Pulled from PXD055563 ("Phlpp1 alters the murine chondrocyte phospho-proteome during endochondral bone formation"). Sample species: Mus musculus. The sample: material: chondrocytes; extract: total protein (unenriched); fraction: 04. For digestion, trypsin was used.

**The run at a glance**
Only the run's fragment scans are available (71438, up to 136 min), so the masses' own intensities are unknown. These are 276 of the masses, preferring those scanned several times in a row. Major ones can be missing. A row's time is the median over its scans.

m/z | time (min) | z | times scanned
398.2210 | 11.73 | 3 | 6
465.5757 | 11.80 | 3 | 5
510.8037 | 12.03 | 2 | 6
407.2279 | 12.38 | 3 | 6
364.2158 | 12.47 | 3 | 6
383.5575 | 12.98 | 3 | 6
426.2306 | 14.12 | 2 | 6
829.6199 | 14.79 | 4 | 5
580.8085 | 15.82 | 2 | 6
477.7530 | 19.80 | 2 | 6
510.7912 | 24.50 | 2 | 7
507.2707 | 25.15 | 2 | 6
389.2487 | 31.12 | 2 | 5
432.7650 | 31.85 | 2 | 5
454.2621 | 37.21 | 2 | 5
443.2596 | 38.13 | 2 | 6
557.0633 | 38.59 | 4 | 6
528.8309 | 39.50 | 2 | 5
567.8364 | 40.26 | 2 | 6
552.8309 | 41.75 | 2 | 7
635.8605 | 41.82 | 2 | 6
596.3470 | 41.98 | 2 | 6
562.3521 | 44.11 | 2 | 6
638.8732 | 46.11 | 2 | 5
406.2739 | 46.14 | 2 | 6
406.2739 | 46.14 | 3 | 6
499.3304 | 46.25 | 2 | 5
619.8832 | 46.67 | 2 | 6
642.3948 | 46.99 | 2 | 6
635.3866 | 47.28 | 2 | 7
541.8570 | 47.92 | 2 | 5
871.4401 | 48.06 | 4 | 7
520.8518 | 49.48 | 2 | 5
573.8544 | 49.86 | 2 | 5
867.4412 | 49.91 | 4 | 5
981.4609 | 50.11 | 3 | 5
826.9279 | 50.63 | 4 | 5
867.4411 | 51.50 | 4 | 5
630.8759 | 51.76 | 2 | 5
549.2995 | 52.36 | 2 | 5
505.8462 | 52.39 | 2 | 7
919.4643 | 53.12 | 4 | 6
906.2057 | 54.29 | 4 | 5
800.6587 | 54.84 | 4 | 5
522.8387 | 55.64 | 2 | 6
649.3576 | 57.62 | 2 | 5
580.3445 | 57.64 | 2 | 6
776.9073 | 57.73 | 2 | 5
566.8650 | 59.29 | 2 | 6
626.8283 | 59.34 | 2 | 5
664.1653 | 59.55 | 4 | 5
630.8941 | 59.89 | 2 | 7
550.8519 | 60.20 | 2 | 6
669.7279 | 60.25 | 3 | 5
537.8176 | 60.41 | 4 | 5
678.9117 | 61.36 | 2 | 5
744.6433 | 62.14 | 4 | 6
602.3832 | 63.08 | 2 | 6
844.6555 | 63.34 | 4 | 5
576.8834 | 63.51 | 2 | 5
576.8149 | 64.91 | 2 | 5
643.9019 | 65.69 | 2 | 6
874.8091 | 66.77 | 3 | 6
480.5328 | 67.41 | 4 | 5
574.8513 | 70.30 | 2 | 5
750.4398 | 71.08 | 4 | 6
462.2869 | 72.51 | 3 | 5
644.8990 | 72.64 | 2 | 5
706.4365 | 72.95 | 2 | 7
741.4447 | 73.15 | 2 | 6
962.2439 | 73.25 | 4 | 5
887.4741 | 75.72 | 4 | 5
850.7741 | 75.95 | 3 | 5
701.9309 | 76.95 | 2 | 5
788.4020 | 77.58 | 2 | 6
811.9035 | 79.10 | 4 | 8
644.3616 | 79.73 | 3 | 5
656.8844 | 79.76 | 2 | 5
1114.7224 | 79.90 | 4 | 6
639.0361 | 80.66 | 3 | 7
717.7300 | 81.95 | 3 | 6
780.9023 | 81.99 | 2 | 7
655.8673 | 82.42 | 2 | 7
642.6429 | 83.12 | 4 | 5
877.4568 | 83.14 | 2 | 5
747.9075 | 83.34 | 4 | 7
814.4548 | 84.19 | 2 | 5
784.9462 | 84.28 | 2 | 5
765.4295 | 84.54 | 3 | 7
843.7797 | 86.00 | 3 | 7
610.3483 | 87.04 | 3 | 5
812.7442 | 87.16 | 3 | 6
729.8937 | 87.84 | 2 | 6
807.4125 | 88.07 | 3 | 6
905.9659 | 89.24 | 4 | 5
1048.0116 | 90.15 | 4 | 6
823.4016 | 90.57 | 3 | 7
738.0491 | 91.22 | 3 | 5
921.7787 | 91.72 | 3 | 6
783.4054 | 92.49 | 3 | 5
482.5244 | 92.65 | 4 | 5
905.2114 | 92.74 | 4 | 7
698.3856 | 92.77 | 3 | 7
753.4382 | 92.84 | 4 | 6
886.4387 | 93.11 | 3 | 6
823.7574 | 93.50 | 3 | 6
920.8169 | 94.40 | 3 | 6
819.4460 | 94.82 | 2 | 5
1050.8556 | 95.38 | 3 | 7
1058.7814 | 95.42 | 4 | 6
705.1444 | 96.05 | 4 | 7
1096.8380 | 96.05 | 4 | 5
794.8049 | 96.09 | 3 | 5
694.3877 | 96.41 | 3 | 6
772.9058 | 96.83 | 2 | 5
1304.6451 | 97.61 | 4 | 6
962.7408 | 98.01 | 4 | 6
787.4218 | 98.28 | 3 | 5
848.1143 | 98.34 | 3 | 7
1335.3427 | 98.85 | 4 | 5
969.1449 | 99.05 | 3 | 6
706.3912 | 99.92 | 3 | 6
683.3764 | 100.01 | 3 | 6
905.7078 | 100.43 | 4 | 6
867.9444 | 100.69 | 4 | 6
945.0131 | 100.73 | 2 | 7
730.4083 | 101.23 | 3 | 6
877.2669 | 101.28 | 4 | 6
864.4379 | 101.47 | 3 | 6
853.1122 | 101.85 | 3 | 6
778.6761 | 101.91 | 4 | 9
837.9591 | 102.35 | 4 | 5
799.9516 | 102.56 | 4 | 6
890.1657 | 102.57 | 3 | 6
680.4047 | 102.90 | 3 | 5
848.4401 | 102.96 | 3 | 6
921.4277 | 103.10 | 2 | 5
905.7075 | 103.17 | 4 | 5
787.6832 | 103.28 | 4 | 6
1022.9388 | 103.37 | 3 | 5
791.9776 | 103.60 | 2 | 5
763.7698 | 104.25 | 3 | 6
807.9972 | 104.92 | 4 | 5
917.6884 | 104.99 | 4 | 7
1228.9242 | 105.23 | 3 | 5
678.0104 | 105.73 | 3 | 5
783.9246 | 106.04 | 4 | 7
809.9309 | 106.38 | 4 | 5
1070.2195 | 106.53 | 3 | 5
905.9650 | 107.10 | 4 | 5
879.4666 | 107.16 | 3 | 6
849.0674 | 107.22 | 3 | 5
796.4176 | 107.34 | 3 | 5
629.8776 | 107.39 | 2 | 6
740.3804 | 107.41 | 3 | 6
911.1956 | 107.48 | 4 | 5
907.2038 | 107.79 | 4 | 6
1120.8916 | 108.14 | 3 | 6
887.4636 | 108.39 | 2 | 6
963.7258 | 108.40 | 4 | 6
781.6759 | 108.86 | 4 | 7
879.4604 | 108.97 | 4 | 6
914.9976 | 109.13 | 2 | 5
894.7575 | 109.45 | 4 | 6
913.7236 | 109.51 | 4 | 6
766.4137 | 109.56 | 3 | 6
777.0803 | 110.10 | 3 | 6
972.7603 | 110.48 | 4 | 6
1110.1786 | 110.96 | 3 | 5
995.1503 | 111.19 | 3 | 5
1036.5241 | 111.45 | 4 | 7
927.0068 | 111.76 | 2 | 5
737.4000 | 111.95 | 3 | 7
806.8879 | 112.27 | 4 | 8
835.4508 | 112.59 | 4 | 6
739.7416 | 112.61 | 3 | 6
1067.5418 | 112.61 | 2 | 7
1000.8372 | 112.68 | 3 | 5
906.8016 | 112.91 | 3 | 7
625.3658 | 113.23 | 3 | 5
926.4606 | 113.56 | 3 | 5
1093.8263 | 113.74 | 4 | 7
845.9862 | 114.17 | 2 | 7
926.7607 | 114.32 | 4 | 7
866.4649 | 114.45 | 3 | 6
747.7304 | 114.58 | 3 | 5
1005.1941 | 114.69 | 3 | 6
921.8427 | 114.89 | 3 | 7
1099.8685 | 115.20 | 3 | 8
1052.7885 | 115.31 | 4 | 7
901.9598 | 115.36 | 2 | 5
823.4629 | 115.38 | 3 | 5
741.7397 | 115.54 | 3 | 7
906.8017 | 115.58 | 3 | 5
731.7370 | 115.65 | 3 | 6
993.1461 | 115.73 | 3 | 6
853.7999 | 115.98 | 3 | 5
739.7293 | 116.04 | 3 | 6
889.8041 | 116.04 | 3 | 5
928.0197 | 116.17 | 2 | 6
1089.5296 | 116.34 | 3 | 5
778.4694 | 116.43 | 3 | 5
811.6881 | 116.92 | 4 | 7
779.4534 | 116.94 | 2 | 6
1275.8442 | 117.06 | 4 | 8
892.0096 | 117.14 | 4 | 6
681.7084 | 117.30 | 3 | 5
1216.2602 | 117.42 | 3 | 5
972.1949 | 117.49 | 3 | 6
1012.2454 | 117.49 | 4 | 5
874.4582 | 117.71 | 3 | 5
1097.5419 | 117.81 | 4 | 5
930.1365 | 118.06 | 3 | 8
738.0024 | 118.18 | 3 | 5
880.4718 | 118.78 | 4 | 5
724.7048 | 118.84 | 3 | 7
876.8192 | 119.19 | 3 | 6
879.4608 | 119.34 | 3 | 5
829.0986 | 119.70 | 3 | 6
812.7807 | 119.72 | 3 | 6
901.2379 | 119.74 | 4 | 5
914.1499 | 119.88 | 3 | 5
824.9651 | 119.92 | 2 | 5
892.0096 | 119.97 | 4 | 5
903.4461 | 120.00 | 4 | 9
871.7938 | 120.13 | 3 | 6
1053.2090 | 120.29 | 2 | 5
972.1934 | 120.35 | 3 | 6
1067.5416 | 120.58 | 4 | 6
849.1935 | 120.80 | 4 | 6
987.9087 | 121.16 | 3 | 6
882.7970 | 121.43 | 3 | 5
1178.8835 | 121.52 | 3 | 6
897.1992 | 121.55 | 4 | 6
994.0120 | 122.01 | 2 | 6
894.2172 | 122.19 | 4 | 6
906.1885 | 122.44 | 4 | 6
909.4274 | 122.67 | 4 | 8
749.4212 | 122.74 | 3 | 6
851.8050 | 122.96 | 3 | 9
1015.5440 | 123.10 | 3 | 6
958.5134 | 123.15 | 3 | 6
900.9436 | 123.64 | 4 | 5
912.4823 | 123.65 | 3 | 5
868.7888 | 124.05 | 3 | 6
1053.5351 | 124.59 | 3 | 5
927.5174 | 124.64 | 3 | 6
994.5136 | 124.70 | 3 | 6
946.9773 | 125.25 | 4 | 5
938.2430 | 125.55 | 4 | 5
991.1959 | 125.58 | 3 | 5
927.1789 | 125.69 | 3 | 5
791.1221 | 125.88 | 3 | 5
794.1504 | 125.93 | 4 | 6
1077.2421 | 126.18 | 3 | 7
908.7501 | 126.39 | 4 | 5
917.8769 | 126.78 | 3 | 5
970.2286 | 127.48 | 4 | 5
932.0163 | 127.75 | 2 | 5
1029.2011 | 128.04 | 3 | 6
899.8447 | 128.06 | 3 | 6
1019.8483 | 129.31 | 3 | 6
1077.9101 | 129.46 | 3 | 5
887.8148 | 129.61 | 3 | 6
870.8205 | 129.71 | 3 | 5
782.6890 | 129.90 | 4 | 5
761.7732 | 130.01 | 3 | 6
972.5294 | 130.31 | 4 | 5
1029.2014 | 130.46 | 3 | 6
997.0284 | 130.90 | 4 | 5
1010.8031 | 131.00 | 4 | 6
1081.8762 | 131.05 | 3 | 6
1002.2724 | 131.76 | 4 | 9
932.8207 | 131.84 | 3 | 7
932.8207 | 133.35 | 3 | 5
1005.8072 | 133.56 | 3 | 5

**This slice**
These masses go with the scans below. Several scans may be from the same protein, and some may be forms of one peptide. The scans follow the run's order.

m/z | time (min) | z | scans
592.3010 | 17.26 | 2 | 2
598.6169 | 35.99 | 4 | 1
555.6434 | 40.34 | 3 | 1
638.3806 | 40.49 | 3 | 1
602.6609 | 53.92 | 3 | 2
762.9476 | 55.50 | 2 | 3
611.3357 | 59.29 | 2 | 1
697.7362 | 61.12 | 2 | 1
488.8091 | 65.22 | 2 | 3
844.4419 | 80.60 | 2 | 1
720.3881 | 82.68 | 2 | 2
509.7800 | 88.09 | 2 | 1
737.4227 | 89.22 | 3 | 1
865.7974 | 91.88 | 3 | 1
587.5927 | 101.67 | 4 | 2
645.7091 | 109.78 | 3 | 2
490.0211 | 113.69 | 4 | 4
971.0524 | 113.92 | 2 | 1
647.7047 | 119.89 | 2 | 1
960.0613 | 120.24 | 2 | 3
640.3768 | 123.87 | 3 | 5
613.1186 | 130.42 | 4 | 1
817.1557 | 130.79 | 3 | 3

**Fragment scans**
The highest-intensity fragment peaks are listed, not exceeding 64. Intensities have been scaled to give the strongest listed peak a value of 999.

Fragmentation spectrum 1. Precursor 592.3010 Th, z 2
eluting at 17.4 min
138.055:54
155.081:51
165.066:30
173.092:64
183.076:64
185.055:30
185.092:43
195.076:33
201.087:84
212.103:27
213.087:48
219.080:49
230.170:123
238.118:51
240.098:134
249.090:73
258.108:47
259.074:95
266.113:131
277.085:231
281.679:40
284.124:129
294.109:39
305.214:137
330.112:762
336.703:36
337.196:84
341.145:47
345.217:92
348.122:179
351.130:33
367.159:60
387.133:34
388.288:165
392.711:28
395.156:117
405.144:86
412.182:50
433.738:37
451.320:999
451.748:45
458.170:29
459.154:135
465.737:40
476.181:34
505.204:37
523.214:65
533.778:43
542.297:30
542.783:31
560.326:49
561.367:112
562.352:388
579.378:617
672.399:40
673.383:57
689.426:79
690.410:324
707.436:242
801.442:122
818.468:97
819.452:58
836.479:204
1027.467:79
Peptide call: EAM[+15.9949]EQQK[+304.2071]
Confidence: secure, 99%
Annotation:
m/z 173.092: a2
m/z 183.076: b2-H2O
m/z 201.087: b2
m/z 219.080: AM[+15.9949] internal
m/z 240.098: EQ-H2O internal
m/z 249.090: M[+15.9949]E-CO internal
m/z 258.108: EQ internal
m/z 259.074: M[+15.9949]E-H2O internal
m/z 277.085: M[+15.9949]E internal
m/z 284.124: b3-CH4SO
m/z 305.214: intact tag
m/z 330.112: b3-H2O
m/z 348.122: b3
m/z 387.133: M[+15.9949]EQ-H2O internal
m/z 405.144: M[+15.9949]EQ internal
m/z 451.320: y1
m/z 459.154: b4-H2O
m/z 476.181: AM[+15.9949]EQ internal
m/z 561.367: y2-H2O
m/z 562.352: y2-NH3
m/z 579.378: y2
m/z 689.426: y3-H2O
m/z 690.410: y3-NH3
m/z 707.436: y3
m/z 818.468: y4-H2O
m/z 819.452: y4-NH3
m/z 836.479: y4

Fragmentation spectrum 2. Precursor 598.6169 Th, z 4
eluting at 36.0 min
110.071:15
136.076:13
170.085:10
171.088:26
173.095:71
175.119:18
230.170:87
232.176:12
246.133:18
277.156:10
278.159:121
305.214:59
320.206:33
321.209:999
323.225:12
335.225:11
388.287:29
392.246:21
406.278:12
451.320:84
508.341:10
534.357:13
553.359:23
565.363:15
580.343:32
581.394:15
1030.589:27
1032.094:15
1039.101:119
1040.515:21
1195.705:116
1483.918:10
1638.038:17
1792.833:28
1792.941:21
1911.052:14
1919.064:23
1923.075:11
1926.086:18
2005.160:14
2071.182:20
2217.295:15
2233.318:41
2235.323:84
Peptide call: [+304.2071]-K[+304.2071]GEGAQNQSK[+304.2071]K[+304.2071]
Confidence: uncertain, 45%
Runners-up: none of these [uncertain, 55%]
Annotation:
m/z 305.214: intact tag
m/z 451.320: y1
m/z 1195.705: y5-NH3

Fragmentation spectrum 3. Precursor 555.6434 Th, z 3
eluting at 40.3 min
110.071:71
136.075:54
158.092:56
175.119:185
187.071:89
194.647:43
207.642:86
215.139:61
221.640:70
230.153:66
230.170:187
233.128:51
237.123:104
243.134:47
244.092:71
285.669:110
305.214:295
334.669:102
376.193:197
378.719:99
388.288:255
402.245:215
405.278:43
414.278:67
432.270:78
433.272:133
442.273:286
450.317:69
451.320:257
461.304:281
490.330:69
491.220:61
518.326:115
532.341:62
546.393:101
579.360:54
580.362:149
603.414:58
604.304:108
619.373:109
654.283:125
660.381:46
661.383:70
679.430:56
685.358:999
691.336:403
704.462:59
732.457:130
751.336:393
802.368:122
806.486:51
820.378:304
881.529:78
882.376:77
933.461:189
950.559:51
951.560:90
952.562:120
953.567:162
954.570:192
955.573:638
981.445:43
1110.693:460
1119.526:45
Peptide call: LK[+304.2071]GELESSDQVR
Confidence: secure, 99%
Annotation:
m/z 158.092: y1-NH3
m/z 175.119: y1
m/z 305.214: intact tag
m/z 402.245: y3
m/z 546.393: b2
m/z 603.414: b3
m/z 604.304: y5
m/z 619.373: K[+304.2071]GE internal
m/z 691.336: y6
m/z 704.462: a4
m/z 732.457: b4
m/z 802.368: y7-H2O
m/z 820.378: y7
m/z 933.461: y8
m/z 1119.526: y10

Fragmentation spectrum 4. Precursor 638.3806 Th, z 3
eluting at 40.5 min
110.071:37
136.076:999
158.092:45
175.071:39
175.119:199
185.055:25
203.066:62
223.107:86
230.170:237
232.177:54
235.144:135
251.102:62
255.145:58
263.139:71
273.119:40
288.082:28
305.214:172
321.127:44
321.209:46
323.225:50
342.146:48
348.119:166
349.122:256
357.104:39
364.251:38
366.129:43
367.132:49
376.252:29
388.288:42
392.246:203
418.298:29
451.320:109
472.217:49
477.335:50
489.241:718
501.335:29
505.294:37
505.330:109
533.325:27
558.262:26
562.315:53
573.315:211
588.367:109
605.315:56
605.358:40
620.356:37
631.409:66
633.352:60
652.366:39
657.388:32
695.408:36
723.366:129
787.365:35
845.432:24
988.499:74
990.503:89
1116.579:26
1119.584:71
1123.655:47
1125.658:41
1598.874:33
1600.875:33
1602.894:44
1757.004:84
Peptide call: [+304.2071]-AEGAPN[+0.9840]QGK[+304.2071]K[+304.2071]
Confidence: favoured, 75%
Runners-up: none of these [outside chance, 25%]
Annotation:
m/z 305.214: intact tag
m/z 376.252: b1
m/z 451.320: y1
m/z 505.294: b2
m/z 562.315: b3
m/z 605.358: a4
m/z 633.352: b4
m/z 845.432: b6

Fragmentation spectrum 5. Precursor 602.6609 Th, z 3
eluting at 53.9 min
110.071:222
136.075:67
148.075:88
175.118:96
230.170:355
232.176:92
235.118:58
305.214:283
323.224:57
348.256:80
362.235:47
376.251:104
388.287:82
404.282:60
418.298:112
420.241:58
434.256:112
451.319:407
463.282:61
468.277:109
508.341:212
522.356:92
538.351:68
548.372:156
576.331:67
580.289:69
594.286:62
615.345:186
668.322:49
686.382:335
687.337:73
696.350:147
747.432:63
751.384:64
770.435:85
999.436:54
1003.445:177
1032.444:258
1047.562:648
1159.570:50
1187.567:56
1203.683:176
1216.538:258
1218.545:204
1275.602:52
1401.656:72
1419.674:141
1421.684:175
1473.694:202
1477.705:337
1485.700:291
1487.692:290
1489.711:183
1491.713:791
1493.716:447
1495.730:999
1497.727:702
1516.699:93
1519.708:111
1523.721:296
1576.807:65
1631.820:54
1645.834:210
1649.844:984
Peptide call: [+304.2071]-ASMVQSQEAPK[+304.2071] + a sodium ion in place of a proton (+21.982 Da) (site open)
Confidence: uncertain, 40%
Runners-up: none of these [uncertain, 60%]
Annotation:
m/z 305.214: intact tag
m/z 348.256: a1
m/z 376.251: b1
m/z 451.319: y1
m/z 463.282: b2
m/z 548.372: y2
m/z 770.435: y4
m/z 1159.570: a8
m/z 1187.567: b8

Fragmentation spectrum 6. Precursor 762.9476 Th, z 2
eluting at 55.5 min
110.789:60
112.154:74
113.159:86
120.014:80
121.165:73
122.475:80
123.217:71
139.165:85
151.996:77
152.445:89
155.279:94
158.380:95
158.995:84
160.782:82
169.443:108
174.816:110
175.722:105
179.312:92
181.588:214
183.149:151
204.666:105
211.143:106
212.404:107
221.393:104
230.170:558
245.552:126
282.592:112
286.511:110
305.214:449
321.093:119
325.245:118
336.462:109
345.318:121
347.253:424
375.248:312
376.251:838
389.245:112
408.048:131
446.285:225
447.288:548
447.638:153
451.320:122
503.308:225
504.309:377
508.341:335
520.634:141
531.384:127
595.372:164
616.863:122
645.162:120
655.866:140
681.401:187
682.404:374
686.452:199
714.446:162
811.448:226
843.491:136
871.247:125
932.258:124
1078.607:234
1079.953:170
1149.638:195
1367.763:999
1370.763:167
Peptide call: [+304.2071]-AAGPLESSGK[+304.2071]
Confidence: secure, 99%
Annotation:
m/z 305.214: intact tag
m/z 376.251: b1
m/z 447.288: b2
m/z 451.320: y1
m/z 504.309: b3
m/z 508.341: y2
m/z 595.372: y3
m/z 682.404: y4
m/z 686.452: a5
m/z 714.446: b5
m/z 811.448: y5
m/z 843.491: b6
m/z 1078.607: y8
m/z 1149.638: y9

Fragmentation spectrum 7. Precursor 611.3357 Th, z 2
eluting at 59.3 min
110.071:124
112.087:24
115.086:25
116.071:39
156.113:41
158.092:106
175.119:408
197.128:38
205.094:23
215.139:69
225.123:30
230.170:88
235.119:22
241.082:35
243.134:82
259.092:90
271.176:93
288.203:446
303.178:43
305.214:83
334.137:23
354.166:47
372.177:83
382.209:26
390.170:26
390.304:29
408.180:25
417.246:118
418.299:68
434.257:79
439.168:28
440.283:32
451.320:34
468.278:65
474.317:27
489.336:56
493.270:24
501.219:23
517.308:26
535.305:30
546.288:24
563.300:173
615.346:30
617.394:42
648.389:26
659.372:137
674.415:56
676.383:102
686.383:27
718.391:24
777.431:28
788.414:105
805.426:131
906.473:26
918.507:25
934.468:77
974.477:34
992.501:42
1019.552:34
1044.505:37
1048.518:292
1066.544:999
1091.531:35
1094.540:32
Peptide call: [+304.2071]-EELEELR
Confidence: uncertain, 60%
Runners-up: [+304.2071]-EELEEIR [uncertain, 40%]
These differ only by I and L, which have the same mass.
Annotation (top candidate):
m/z 112.087: imm R-NH3
m/z 158.092: y1-NH3
m/z 175.119: y1
m/z 271.176: y2-NH3
m/z 288.203: y2
m/z 305.214: intact tag
m/z 354.166: ELE-H2O internal
m/z 372.177: ELE internal
m/z 417.246: y3
m/z 434.257: b1
m/z 501.219: ELEE internal
m/z 535.305: a2
m/z 546.288: y4
m/z 563.300: b2
m/z 648.389: a3
m/z 659.372: y5
m/z 676.383: b3
m/z 777.431: a4
m/z 788.414: y6
m/z 805.426: b4
m/z 906.473: a5
m/z 934.468: b5

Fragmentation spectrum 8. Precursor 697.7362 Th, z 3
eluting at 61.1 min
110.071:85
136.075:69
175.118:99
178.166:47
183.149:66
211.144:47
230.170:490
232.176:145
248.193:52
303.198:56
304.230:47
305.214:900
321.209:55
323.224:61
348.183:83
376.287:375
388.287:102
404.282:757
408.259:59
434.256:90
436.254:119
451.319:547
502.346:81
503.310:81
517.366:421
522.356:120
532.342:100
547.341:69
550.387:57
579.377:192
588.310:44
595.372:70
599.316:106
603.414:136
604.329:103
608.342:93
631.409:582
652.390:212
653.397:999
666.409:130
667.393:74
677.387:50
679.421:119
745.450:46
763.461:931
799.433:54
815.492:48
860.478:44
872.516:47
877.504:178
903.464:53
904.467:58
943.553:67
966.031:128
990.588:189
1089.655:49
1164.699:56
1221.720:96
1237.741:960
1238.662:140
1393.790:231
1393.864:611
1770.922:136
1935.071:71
Peptide call: [+304.2071]-ELNK[+304.2071]EMASEK[+304.2071]
Confidence: probable, 90%
Annotation:
m/z 305.214: intact tag
m/z 434.256: b1
m/z 451.319: y1
m/z 547.341: b2
m/z 667.393: y3
m/z 677.387: b6(2+)
Probable co-eluting peptide: [+304.2071]-VLNPSGAK[+304.2071] [z=2] - b2 517.366, y2 522.356, y3 579.377, b3 631.409, y4 666.409, y5 763.461, b5 815.492, b6 872.516, y6 877.504, b7 943.553, y7 990.588

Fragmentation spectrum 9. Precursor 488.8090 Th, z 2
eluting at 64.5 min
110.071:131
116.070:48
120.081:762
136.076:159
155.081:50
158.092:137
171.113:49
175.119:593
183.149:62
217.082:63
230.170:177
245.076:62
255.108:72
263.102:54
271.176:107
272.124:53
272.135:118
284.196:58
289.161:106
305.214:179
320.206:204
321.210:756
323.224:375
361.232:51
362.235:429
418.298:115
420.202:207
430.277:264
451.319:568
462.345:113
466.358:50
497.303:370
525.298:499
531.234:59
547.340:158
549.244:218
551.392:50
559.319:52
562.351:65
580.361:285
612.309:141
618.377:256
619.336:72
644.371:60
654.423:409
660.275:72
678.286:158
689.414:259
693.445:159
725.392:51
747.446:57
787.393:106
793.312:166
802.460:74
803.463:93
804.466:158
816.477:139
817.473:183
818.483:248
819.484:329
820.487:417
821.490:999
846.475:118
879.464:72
Peptide call: none found

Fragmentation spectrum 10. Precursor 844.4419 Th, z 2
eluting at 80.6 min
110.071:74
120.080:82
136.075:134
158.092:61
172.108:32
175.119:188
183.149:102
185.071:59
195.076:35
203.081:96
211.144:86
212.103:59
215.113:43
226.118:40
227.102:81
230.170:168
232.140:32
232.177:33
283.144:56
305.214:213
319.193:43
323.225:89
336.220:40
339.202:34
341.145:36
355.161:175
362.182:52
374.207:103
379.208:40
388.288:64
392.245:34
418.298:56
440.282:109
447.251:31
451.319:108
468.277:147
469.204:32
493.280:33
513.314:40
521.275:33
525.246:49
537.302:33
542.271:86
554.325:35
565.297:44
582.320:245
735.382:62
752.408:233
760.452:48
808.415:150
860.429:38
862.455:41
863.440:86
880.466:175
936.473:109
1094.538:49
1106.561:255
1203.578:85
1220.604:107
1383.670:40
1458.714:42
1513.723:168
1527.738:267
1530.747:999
Peptide call: [+304.2071]-YNPEQPIYFGR
Confidence: secure, 99%
Annotation:
m/z 120.080: imm F
m/z 136.075: imm Y
m/z 158.092: y1-NH3
m/z 175.119: y1
m/z 183.149: PI-CO internal
m/z 211.144: PI internal
m/z 212.103: NP internal
m/z 215.113: y2-NH3
m/z 226.118: QP internal
m/z 227.102: PE internal
m/z 232.140: y2
m/z 305.214: intact tag
m/z 339.202: QPI internal
m/z 341.145: NPE internal
m/z 355.161: PEQ internal
m/z 362.182: y3-NH3
m/z 374.207: PIY internal
m/z 379.208: y3
m/z 440.282: a1
m/z 468.277: b1
m/z 469.204: NPEQ internal
m/z 521.275: PIYF internal
m/z 525.246: y4-NH3
m/z 542.271: y4
m/z 554.325: a2
m/z 565.297: b2-NH3
m/z 582.320: b2
m/z 735.382: y6-NH3
m/z 752.408: y6
m/z 808.415: b4
m/z 863.440: y7-NH3
m/z 880.466: y7
m/z 936.473: b5
m/z 1106.561: y9
m/z 1203.578: y10-NH3
m/z 1220.604: y10

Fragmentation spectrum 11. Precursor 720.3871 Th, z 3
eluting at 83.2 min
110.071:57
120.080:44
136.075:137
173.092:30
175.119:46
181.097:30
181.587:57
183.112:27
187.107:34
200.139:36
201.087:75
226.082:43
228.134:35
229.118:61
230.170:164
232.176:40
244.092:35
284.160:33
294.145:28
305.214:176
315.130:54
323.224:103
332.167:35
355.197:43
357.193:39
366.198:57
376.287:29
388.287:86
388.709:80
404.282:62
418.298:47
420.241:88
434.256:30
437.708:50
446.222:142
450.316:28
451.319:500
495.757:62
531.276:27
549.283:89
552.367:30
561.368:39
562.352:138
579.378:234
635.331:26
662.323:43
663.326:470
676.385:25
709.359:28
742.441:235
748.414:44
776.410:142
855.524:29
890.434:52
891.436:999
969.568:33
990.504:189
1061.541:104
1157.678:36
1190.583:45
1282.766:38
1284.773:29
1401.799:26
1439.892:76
Peptide call: [+304.2071]-DENIDVAENLYQK[+304.2071]
Confidence: secure, 99%
Annotation:
m/z 136.075: imm Y
m/z 173.092: AE-CO internal
m/z 200.139: NI-CO internal
m/z 201.087: AE internal
m/z 226.082: EN-H2O internal
m/z 228.134: NI internal
m/z 229.118: ID internal
m/z 244.092: EN internal
m/z 305.214: intact tag
m/z 315.130: AEN internal
m/z 420.241: b1
m/z 451.319: y1
m/z 531.276: b2-H2O
m/z 549.283: b2
m/z 561.368: y2-H2O
m/z 562.352: y2-NH3
m/z 579.378: y2
m/z 635.331: a3
m/z 663.326: b3
m/z 742.441: y3
m/z 748.414: a4
m/z 776.410: b4
m/z 855.524: y4
m/z 891.436: b5
m/z 969.568: y5
m/z 990.504: b6
m/z 1061.541: b7
m/z 1190.583: b8

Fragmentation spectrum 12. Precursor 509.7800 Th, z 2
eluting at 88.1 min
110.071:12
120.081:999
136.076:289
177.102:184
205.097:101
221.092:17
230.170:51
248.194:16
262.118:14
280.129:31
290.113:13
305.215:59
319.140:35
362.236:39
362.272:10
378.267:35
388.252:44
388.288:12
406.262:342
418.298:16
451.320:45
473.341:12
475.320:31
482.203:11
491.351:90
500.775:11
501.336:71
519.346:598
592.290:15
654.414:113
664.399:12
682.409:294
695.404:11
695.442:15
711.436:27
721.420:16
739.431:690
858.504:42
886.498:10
Peptide call: [+304.2071]-TLYGFGG
Confidence: secure, 98%
Annotation:
m/z 120.081: imm F
m/z 136.076: imm Y
m/z 177.102: GF-CO internal
m/z 205.097: GF internal
m/z 221.092: YG internal
m/z 262.118: y3-H2O
m/z 280.129: y3
m/z 305.215: intact tag
m/z 319.140: y4-H2O
m/z 378.267: a1
m/z 406.262: b1
m/z 491.351: a2
m/z 500.775: prec-H2O(2+)
m/z 501.336: b2-H2O
m/z 519.346: b2
m/z 654.414: a3
m/z 664.399: b3-H2O
m/z 682.409: b3
m/z 711.436: a4
m/z 721.420: b4-H2O
m/z 739.431: b4
m/z 858.504: a5
m/z 886.498: b5

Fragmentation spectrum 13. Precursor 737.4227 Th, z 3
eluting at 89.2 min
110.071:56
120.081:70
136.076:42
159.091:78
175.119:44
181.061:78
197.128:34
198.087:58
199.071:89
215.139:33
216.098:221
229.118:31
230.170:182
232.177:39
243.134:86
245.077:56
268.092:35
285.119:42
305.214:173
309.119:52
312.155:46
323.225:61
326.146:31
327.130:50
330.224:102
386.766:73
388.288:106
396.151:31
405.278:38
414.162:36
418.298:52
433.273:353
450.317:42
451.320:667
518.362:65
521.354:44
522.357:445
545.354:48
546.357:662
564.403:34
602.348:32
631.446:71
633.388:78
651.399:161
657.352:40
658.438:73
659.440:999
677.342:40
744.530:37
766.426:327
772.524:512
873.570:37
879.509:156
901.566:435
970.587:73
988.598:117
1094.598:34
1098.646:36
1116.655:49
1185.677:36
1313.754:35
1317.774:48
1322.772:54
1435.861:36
Peptide call: [+304.2071]-QLLLESQSQLDEAK[+304.2071]
Confidence: secure, 99%
Annotation:
m/z 198.087: SQ-H2O internal
m/z 215.139: LE-CO internal
m/z 216.098: SQ internal
m/z 229.118: LD internal
m/z 243.134: LE internal
m/z 245.077: DE internal
m/z 305.214: intact tag
m/z 405.278: a1
m/z 433.273: b1
m/z 451.320: y1
m/z 518.362: a2
m/z 522.357: y2
m/z 546.357: b2
m/z 631.446: a3
m/z 633.388: y3-H2O
m/z 651.399: y3
m/z 659.440: b3
m/z 744.530: a4
m/z 766.426: y4
m/z 772.524: b4
m/z 873.570: a5
m/z 879.509: y5
m/z 901.566: b5
m/z 970.587: b6-H2O
m/z 988.598: b6
m/z 1094.598: y7
m/z 1098.646: b7-H2O
m/z 1116.655: b7
m/z 1185.677: b8-H2O

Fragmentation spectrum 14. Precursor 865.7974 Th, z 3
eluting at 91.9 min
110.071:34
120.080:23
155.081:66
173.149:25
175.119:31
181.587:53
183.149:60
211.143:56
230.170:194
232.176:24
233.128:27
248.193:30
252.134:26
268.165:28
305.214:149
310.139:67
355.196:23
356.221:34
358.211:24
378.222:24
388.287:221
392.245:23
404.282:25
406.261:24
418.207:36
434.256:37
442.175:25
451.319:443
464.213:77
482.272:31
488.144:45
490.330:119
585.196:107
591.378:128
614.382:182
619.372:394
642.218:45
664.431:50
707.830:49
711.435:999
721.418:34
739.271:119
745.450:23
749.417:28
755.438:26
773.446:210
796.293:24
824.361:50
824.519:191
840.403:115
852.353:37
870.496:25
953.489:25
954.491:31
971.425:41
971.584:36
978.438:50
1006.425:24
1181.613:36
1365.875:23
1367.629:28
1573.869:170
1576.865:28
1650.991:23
Peptide call: K[+304.2071]GEPGPPDC[+57.0215]DGPLFLPYK[+304.2071]
Confidence: probable, 95%
Annotation:
m/z 120.080: imm F
m/z 155.081: PG internal
m/z 183.149: PL-CO internal
m/z 211.143: PL internal
m/z 252.134: PGP internal
m/z 268.165: GPL internal
m/z 305.214: intact tag
m/z 310.139: PPD internal
m/z 356.221: y3(2+)
m/z 358.211: PLF internal
m/z 378.222: b5-H2O(2+)
m/z 451.319: y1
m/z 464.213: PGPPD internal
m/z 488.144: PDC[+57.0215]D internal
m/z 490.330: b2
m/z 585.196: PPDC[+57.0215]D internal
m/z 614.382: y2
m/z 619.372: b3
m/z 642.218: PPDC[+57.0215]DG internal
m/z 707.830: b11(2+)
m/z 711.435: y3
m/z 745.450: a5
m/z 755.438: b5-H2O
m/z 773.446: b5
m/z 824.519: y4
m/z 870.496: b6
m/z 971.584: y5

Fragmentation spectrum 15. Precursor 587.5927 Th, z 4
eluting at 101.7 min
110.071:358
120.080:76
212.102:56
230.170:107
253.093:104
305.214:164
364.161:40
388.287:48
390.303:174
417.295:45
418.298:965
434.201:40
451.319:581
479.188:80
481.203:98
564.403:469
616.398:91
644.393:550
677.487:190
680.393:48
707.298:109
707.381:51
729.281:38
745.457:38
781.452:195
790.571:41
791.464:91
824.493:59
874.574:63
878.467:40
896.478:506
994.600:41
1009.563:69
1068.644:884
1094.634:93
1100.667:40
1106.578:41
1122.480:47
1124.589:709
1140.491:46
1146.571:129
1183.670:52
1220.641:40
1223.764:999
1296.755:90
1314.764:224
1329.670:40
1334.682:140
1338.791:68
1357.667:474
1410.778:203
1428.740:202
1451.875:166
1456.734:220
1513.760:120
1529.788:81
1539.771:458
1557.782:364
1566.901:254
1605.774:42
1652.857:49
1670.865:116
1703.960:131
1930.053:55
Peptide call: [+304.2071]-IPEHDLDPNVTIILK[+304.2071] + a sodium ion in place of a proton (+21.982 Da) (site open)
Confidence: probable, 90%
Annotation:
m/z 110.071: imm H
m/z 212.102: PN internal
m/z 253.093: HD internal
m/z 305.214: intact tag
m/z 364.161: PEH internal
m/z 390.303: a1
m/z 418.298: b1
m/z 451.319: y1
m/z 479.188: PEHD internal
m/z 564.403: y2
m/z 616.398: a3
m/z 644.393: b3
m/z 677.487: y3
m/z 729.281: PEHDLD[+21.9819] internal
m/z 781.452: b4
m/z 790.571: y4
m/z 878.467: b5-H2O
m/z 896.478: b5
m/z 1009.563: b6
m/z 1146.571: b7
m/z 1329.670: a9
m/z 1338.791: y9
m/z 1357.667: b9
m/z 1428.740: a10
m/z 1451.875: y10
m/z 1456.734: b10
m/z 1529.788: a11
m/z 1539.771: b11-H2O
m/z 1557.782: b11
m/z 1566.901: y11
m/z 1652.857: b12-H2O
m/z 1670.865: b12
m/z 1703.960: y12
m/z 1930.053: y14

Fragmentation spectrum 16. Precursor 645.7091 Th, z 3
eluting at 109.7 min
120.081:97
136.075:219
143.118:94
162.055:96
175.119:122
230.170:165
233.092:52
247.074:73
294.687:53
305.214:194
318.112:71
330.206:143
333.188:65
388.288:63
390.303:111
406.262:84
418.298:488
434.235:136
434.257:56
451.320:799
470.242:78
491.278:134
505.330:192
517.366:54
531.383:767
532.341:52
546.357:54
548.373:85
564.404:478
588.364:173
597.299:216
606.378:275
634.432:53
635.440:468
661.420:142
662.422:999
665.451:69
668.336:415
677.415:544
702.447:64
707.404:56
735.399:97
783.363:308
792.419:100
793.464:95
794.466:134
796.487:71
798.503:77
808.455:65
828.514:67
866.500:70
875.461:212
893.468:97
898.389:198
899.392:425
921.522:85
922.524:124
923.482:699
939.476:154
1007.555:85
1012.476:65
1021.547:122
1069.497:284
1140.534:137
Peptide call: [+304.2071]-TVTAM[+15.9949]DVVYALK[+304.2071]
Confidence: secure, 99%
Annotation:
m/z 136.075: imm Y
m/z 305.214: intact tag
m/z 406.262: b1
m/z 451.320: y1
m/z 505.330: b2
m/z 564.404: y2
m/z 588.364: b3-H2O
m/z 606.378: b3
m/z 635.440: y3
m/z 677.415: b4
m/z 798.503: y4
m/z 939.476: b6
Probable co-eluting peptide: [+304.2071]-EGPFGTLVYTIK[+304.2071] [z=3] - b2 491.278, y3 665.451, b4 735.399, b5 792.419, y4 828.514, b6 893.468

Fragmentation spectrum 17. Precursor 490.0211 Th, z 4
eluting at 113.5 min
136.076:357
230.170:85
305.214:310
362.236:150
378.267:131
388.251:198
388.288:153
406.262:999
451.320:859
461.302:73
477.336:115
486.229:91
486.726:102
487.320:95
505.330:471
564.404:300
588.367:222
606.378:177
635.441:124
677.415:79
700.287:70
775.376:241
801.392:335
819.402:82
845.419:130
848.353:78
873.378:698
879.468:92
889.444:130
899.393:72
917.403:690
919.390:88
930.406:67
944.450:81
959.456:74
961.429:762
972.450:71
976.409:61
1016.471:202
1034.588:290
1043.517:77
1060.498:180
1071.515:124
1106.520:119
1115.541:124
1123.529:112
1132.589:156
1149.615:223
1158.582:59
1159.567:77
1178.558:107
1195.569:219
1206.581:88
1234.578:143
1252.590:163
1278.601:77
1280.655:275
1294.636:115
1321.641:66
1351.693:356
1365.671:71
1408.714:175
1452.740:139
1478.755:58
Compared with scan 16, the neutral mass is about 21.95 Da heavier. Recurring here: scan 16's b1, b2, b3, b4, y1, y2 and y3. Moved by the same mass: that scan's b6 to 961.429.
Peptide call: [+304.2071]-TVTAMDVVYALK[+304.2071] and a calcium ion in place of two protons (+37.947 Da), position not fixed by the fragments
Confidence: probable, 90%
Annotation:
m/z 136.076: imm Y
m/z 305.214: intact tag
m/z 378.267: a1
m/z 406.262: b1
m/z 451.320: y1
m/z 477.336: a2
m/z 487.320: b2-H2O
m/z 505.330: b2
m/z 564.404: y2
m/z 588.367: b3-H2O
m/z 606.378: b3
m/z 635.441: y3
m/z 677.415: b4
m/z 961.429: b6
m/z 1060.498: b7
m/z 1132.589: y7-NH3
m/z 1149.615: y7
m/z 1159.567: b8
m/z 1280.655: y8
m/z 1351.693: y9
m/z 1452.740: y10

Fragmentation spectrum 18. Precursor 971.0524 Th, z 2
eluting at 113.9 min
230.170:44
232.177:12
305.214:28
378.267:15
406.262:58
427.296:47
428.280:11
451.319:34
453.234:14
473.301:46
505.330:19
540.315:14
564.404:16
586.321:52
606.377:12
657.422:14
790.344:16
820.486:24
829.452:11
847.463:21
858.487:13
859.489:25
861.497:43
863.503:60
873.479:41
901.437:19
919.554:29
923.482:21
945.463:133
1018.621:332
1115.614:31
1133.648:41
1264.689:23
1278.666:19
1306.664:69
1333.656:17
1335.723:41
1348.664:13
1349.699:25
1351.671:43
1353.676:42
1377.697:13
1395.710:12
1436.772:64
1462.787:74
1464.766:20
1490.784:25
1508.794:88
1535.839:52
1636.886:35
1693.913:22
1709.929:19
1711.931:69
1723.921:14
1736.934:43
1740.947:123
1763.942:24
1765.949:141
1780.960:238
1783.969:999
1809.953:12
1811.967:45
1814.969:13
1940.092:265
Peptide call: unknown

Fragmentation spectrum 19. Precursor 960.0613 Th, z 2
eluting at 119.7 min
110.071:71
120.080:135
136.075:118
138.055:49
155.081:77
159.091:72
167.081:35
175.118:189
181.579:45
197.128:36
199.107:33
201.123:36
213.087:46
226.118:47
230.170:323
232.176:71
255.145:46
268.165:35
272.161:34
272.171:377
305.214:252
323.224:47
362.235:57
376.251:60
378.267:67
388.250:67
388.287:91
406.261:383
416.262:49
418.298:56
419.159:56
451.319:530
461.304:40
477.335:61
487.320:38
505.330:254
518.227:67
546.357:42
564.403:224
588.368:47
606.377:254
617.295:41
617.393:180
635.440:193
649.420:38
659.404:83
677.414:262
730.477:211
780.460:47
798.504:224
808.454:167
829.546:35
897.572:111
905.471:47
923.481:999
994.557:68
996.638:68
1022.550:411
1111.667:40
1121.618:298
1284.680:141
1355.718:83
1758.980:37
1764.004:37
Compared with scan 16, the neutral mass is about 16.00 Da lighter. Recurring here: that scan's b1, b2, b3, b4, y1, y2, y3 and y4. Moved by the same mass: that scan's b6 to 923.481.
Peptide call: [+304.2071]-TVTAMDVVYALK[+304.2071]
Confidence: secure, 99%
Annotation:
m/z 136.075: imm Y
m/z 201.123: VT internal
m/z 272.161: VTA internal
m/z 305.214: intact tag
m/z 378.267: a1
m/z 406.261: b1
m/z 419.159: TAMD internal
m/z 451.319: y1
m/z 477.335: a2
m/z 487.320: b2-H2O
m/z 505.330: b2
m/z 564.403: y2
m/z 588.368: b3-H2O
m/z 606.377: b3
m/z 635.440: y3
m/z 649.420: a4
m/z 659.404: b4-H2O
m/z 677.414: b4
m/z 780.460: a5
m/z 798.504: y4
m/z 808.454: b5
m/z 897.572: y5
m/z 905.471: b6-H2O
m/z 923.481: b6
m/z 994.557: a7
m/z 996.638: y6
m/z 1022.550: b7
m/z 1111.667: y7
m/z 1121.618: b8
m/z 1284.680: b9
m/z 1355.718: b10

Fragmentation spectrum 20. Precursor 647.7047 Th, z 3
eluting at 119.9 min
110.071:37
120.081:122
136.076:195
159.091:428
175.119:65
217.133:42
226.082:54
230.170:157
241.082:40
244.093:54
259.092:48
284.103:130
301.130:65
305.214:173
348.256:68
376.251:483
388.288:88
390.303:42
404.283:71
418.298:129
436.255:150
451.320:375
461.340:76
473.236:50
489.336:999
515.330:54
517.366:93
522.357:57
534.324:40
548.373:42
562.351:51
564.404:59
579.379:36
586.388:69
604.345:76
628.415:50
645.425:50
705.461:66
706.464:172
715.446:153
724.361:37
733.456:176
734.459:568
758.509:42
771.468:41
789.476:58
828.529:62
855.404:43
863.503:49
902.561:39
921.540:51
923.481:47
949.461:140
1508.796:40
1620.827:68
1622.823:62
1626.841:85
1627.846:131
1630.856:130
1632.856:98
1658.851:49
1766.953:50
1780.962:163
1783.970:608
Peptide call: no confident match

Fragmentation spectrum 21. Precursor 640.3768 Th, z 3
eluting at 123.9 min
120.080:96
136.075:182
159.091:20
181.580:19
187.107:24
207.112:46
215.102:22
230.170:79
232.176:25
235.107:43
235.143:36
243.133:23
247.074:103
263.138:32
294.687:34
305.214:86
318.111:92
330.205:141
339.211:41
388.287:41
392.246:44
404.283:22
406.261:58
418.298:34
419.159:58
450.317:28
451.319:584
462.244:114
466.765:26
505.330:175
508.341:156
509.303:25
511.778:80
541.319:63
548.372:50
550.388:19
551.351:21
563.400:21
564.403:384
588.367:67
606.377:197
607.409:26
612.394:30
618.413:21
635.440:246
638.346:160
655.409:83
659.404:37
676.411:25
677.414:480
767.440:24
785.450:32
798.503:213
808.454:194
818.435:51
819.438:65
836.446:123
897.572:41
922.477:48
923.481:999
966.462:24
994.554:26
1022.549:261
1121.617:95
The same neutral mass as scan 19, at another charge, but 4 min later. The peaks in common include that scan's b6, b7, b8, y1, y2, y3, y4 and y5.
Peptide call: [+304.2071]-TVTAMDVVYALK[+304.2071]
Confidence: secure, 99%
Annotation:
m/z 136.075: imm Y
m/z 187.107: DV-CO internal
m/z 207.112: YA-CO internal
m/z 215.102: DV internal
m/z 235.107: YA internal
m/z 235.143: VY-CO internal
m/z 247.074: MD internal
m/z 263.138: VY internal
m/z 305.214: intact tag
m/z 318.111: AMD internal
m/z 406.261: b1
m/z 419.159: TAMD internal
m/z 451.319: y1
m/z 505.330: b2
m/z 564.403: y2
m/z 588.367: b3-H2O
m/z 606.377: b3
m/z 618.413: y3-NH3
m/z 635.440: y3
m/z 659.404: b4-H2O
m/z 677.414: b4
m/z 798.503: y4
m/z 808.454: b5
m/z 897.572: y5
m/z 923.481: b6
m/z 994.554: a7
m/z 1022.549: b7
m/z 1121.617: b8

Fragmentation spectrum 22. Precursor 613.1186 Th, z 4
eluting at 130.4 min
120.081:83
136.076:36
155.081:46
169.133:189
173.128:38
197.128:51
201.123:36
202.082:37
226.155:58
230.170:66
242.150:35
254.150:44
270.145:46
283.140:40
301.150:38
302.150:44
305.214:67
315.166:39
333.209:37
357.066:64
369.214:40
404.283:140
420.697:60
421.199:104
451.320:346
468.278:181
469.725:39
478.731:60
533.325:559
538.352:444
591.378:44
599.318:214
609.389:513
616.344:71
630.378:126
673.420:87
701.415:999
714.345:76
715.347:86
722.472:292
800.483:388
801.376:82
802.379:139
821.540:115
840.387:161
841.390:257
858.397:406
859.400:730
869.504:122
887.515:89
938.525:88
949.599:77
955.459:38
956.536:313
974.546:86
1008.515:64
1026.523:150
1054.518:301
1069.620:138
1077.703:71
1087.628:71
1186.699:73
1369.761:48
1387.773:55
Peptide call: [+304.2071]-VEPAVSSIVNSIQVLASK[+304.2071]
Confidence: secure, 99%
Annotation:
m/z 173.128: SI-CO internal
m/z 201.123: SI internal
m/z 202.082: NS internal
m/z 242.150: IQ internal
m/z 283.140: VNS-H2O internal
m/z 301.150: VNS internal
m/z 305.214: intact tag
m/z 315.166: NSI internal
m/z 404.283: b1
m/z 451.320: y1
m/z 533.325: b2
m/z 538.352: y2
m/z 591.378: y3-H2O
m/z 609.389: y3
m/z 630.378: b3
m/z 673.420: a4
m/z 701.415: b4
m/z 722.472: y4
m/z 800.483: b5
m/z 821.540: y5
m/z 869.504: b6-H2O
m/z 887.515: b6
m/z 949.599: y6
m/z 956.536: b7-H2O
m/z 974.546: b7
m/z 1069.620: b8-H2O
m/z 1087.628: b8
m/z 1186.699: b9
m/z 1369.761: b11-H2O
m/z 1387.773: b11

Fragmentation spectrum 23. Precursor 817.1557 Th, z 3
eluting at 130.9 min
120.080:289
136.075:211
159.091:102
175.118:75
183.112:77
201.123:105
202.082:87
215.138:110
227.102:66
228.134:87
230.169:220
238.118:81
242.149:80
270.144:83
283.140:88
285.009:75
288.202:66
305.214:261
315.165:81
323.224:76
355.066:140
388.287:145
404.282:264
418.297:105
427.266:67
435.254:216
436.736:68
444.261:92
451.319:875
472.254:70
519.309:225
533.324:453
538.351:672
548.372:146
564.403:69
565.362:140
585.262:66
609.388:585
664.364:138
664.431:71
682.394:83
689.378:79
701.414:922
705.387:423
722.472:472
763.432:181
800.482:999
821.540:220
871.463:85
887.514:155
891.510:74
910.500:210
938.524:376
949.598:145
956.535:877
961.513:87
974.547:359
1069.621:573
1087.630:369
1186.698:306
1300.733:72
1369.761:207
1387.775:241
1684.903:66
Same neutral mass as scan 22, in a different charge state and at about the same time. The peaks in common include that scan's b9, b11, y1, y2, y3, y4, y5 and y6.
Peptide call: [+304.2071]-VEPAVSSIVNSIQVLASK[+304.2071]
Confidence: secure, 99%
Annotation:
m/z 183.112: SI-H2O internal
m/z 201.123: SI internal
m/z 202.082: NS internal
m/z 227.102: EP internal
m/z 228.134: QV internal
m/z 242.149: IQ internal
m/z 305.214: intact tag
m/z 315.165: NSI internal
m/z 404.282: b1
m/z 451.319: y1
m/z 533.324: b2
m/z 538.351: y2
m/z 609.388: y3
m/z 701.414: b4
m/z 722.472: y4
m/z 800.482: b5
m/z 821.540: y5
m/z 887.514: b6
m/z 949.598: y6
m/z 956.535: b7-H2O
m/z 974.547: b7
m/z 1069.621: b8-H2O
m/z 1087.630: b8
m/z 1186.698: b9
m/z 1300.733: b10
m/z 1369.761: b11-H2O
m/z 1387.775: b11

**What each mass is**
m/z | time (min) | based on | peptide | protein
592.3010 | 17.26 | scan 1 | EAM[+15.9949]EQQK[+304.2071] | Rrbp1
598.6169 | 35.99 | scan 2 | [+304.2071]-K[+304.2071]GEGAQNQSK[+304.2071]K[+304.2071] (only a guess) | Rrbp1, if the peptide is right
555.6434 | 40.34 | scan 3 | LK[+304.2071]GELESSDQVR | Rrbp1
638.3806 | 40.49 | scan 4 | [+304.2071]-AEGAPN[+0.9840]QGK[+304.2071]K[+304.2071] (uncertain) | Rrbp1, if the peptide is right
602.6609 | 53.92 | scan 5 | [+304.2071]-ASMVQSQEAPK[+304.2071] with a sodium ion in place of a proton (+21.982 Da); the site is not settled (only a guess) | Rrbp1, if the peptide is right
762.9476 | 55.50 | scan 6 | [+304.2071]-AAGPLESSGK[+304.2071] | Rrbp1
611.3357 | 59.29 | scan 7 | [+304.2071]-EELEELR (I or L uncertain) | a variant or close relative of Rrbp1
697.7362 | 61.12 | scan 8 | [+304.2071]-ELNK[+304.2071]EMASEK[+304.2071] | Rrbp1
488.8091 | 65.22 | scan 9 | unlabelled | -
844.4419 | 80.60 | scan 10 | [+304.2071]-YNPEQPIYFGR | C1galt1
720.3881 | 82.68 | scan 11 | [+304.2071]-DENIDVAENLYQK[+304.2071] | C1galt1
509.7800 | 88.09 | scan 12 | [+304.2071]-TLYGFGG | H4c1
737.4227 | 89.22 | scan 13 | [+304.2071]-QLLLESQSQLDEAK[+304.2071] | Rrbp1
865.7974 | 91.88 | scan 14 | K[+304.2071]GEPGPPDC[+57.0215]DGPLFLPYK[+304.2071] | Rrbp1
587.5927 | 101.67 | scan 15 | [+304.2071]-IPEHDLDPNVTIILK[+304.2071] with a sodium ion in place of a proton (+21.982 Da); the site is not settled | Rrbp1
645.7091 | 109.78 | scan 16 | [+304.2071]-TVTAM[+15.9949]DVVYALK[+304.2071] | H4c1
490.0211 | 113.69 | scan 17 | [+304.2071]-TVTAMDVVYALK[+304.2071] with a calcium ion in place of two protons (+37.947 Da); the site is not settled | H4c1
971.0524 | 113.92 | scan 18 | unlabelled | -
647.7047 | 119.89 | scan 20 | unlabelled | -
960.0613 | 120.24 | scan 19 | [+304.2071]-TVTAMDVVYALK[+304.2071] | H4c1
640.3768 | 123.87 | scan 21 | [+304.2071]-TVTAMDVVYALK[+304.2071] | H4c1
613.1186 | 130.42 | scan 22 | [+304.2071]-VEPAVSSIVNSIQVLASK[+304.2071] | Rrbp1
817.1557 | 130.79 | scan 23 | [+304.2071]-VEPAVSSIVNSIQVLASK[+304.2071] | Rrbp1

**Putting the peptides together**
- Scans 1, 3, 6, 7, 8, 13, 14, 15, 22 and 23: 9 peptides of Ribosome-binding protein 1 (Rrbp1, Q99PL5) or of its close relatives. Scans 2, 4 and 5 may belong here too.
- Scans 10 and 11: 2 peptides of Glycoprotein-N-acetylgalactosamine 3-beta-galactosyltransferase 1 (C1galt1, Q9JJ06). These scans cover residues 74-86 and 186-196 of its 363 residues.
- Scans 12, 16, 17, 19 and 21: 2 peptides of Histone H4 (H4c1, P62806). These scans cover residues 81-92 and 97-103 of its 103 residues.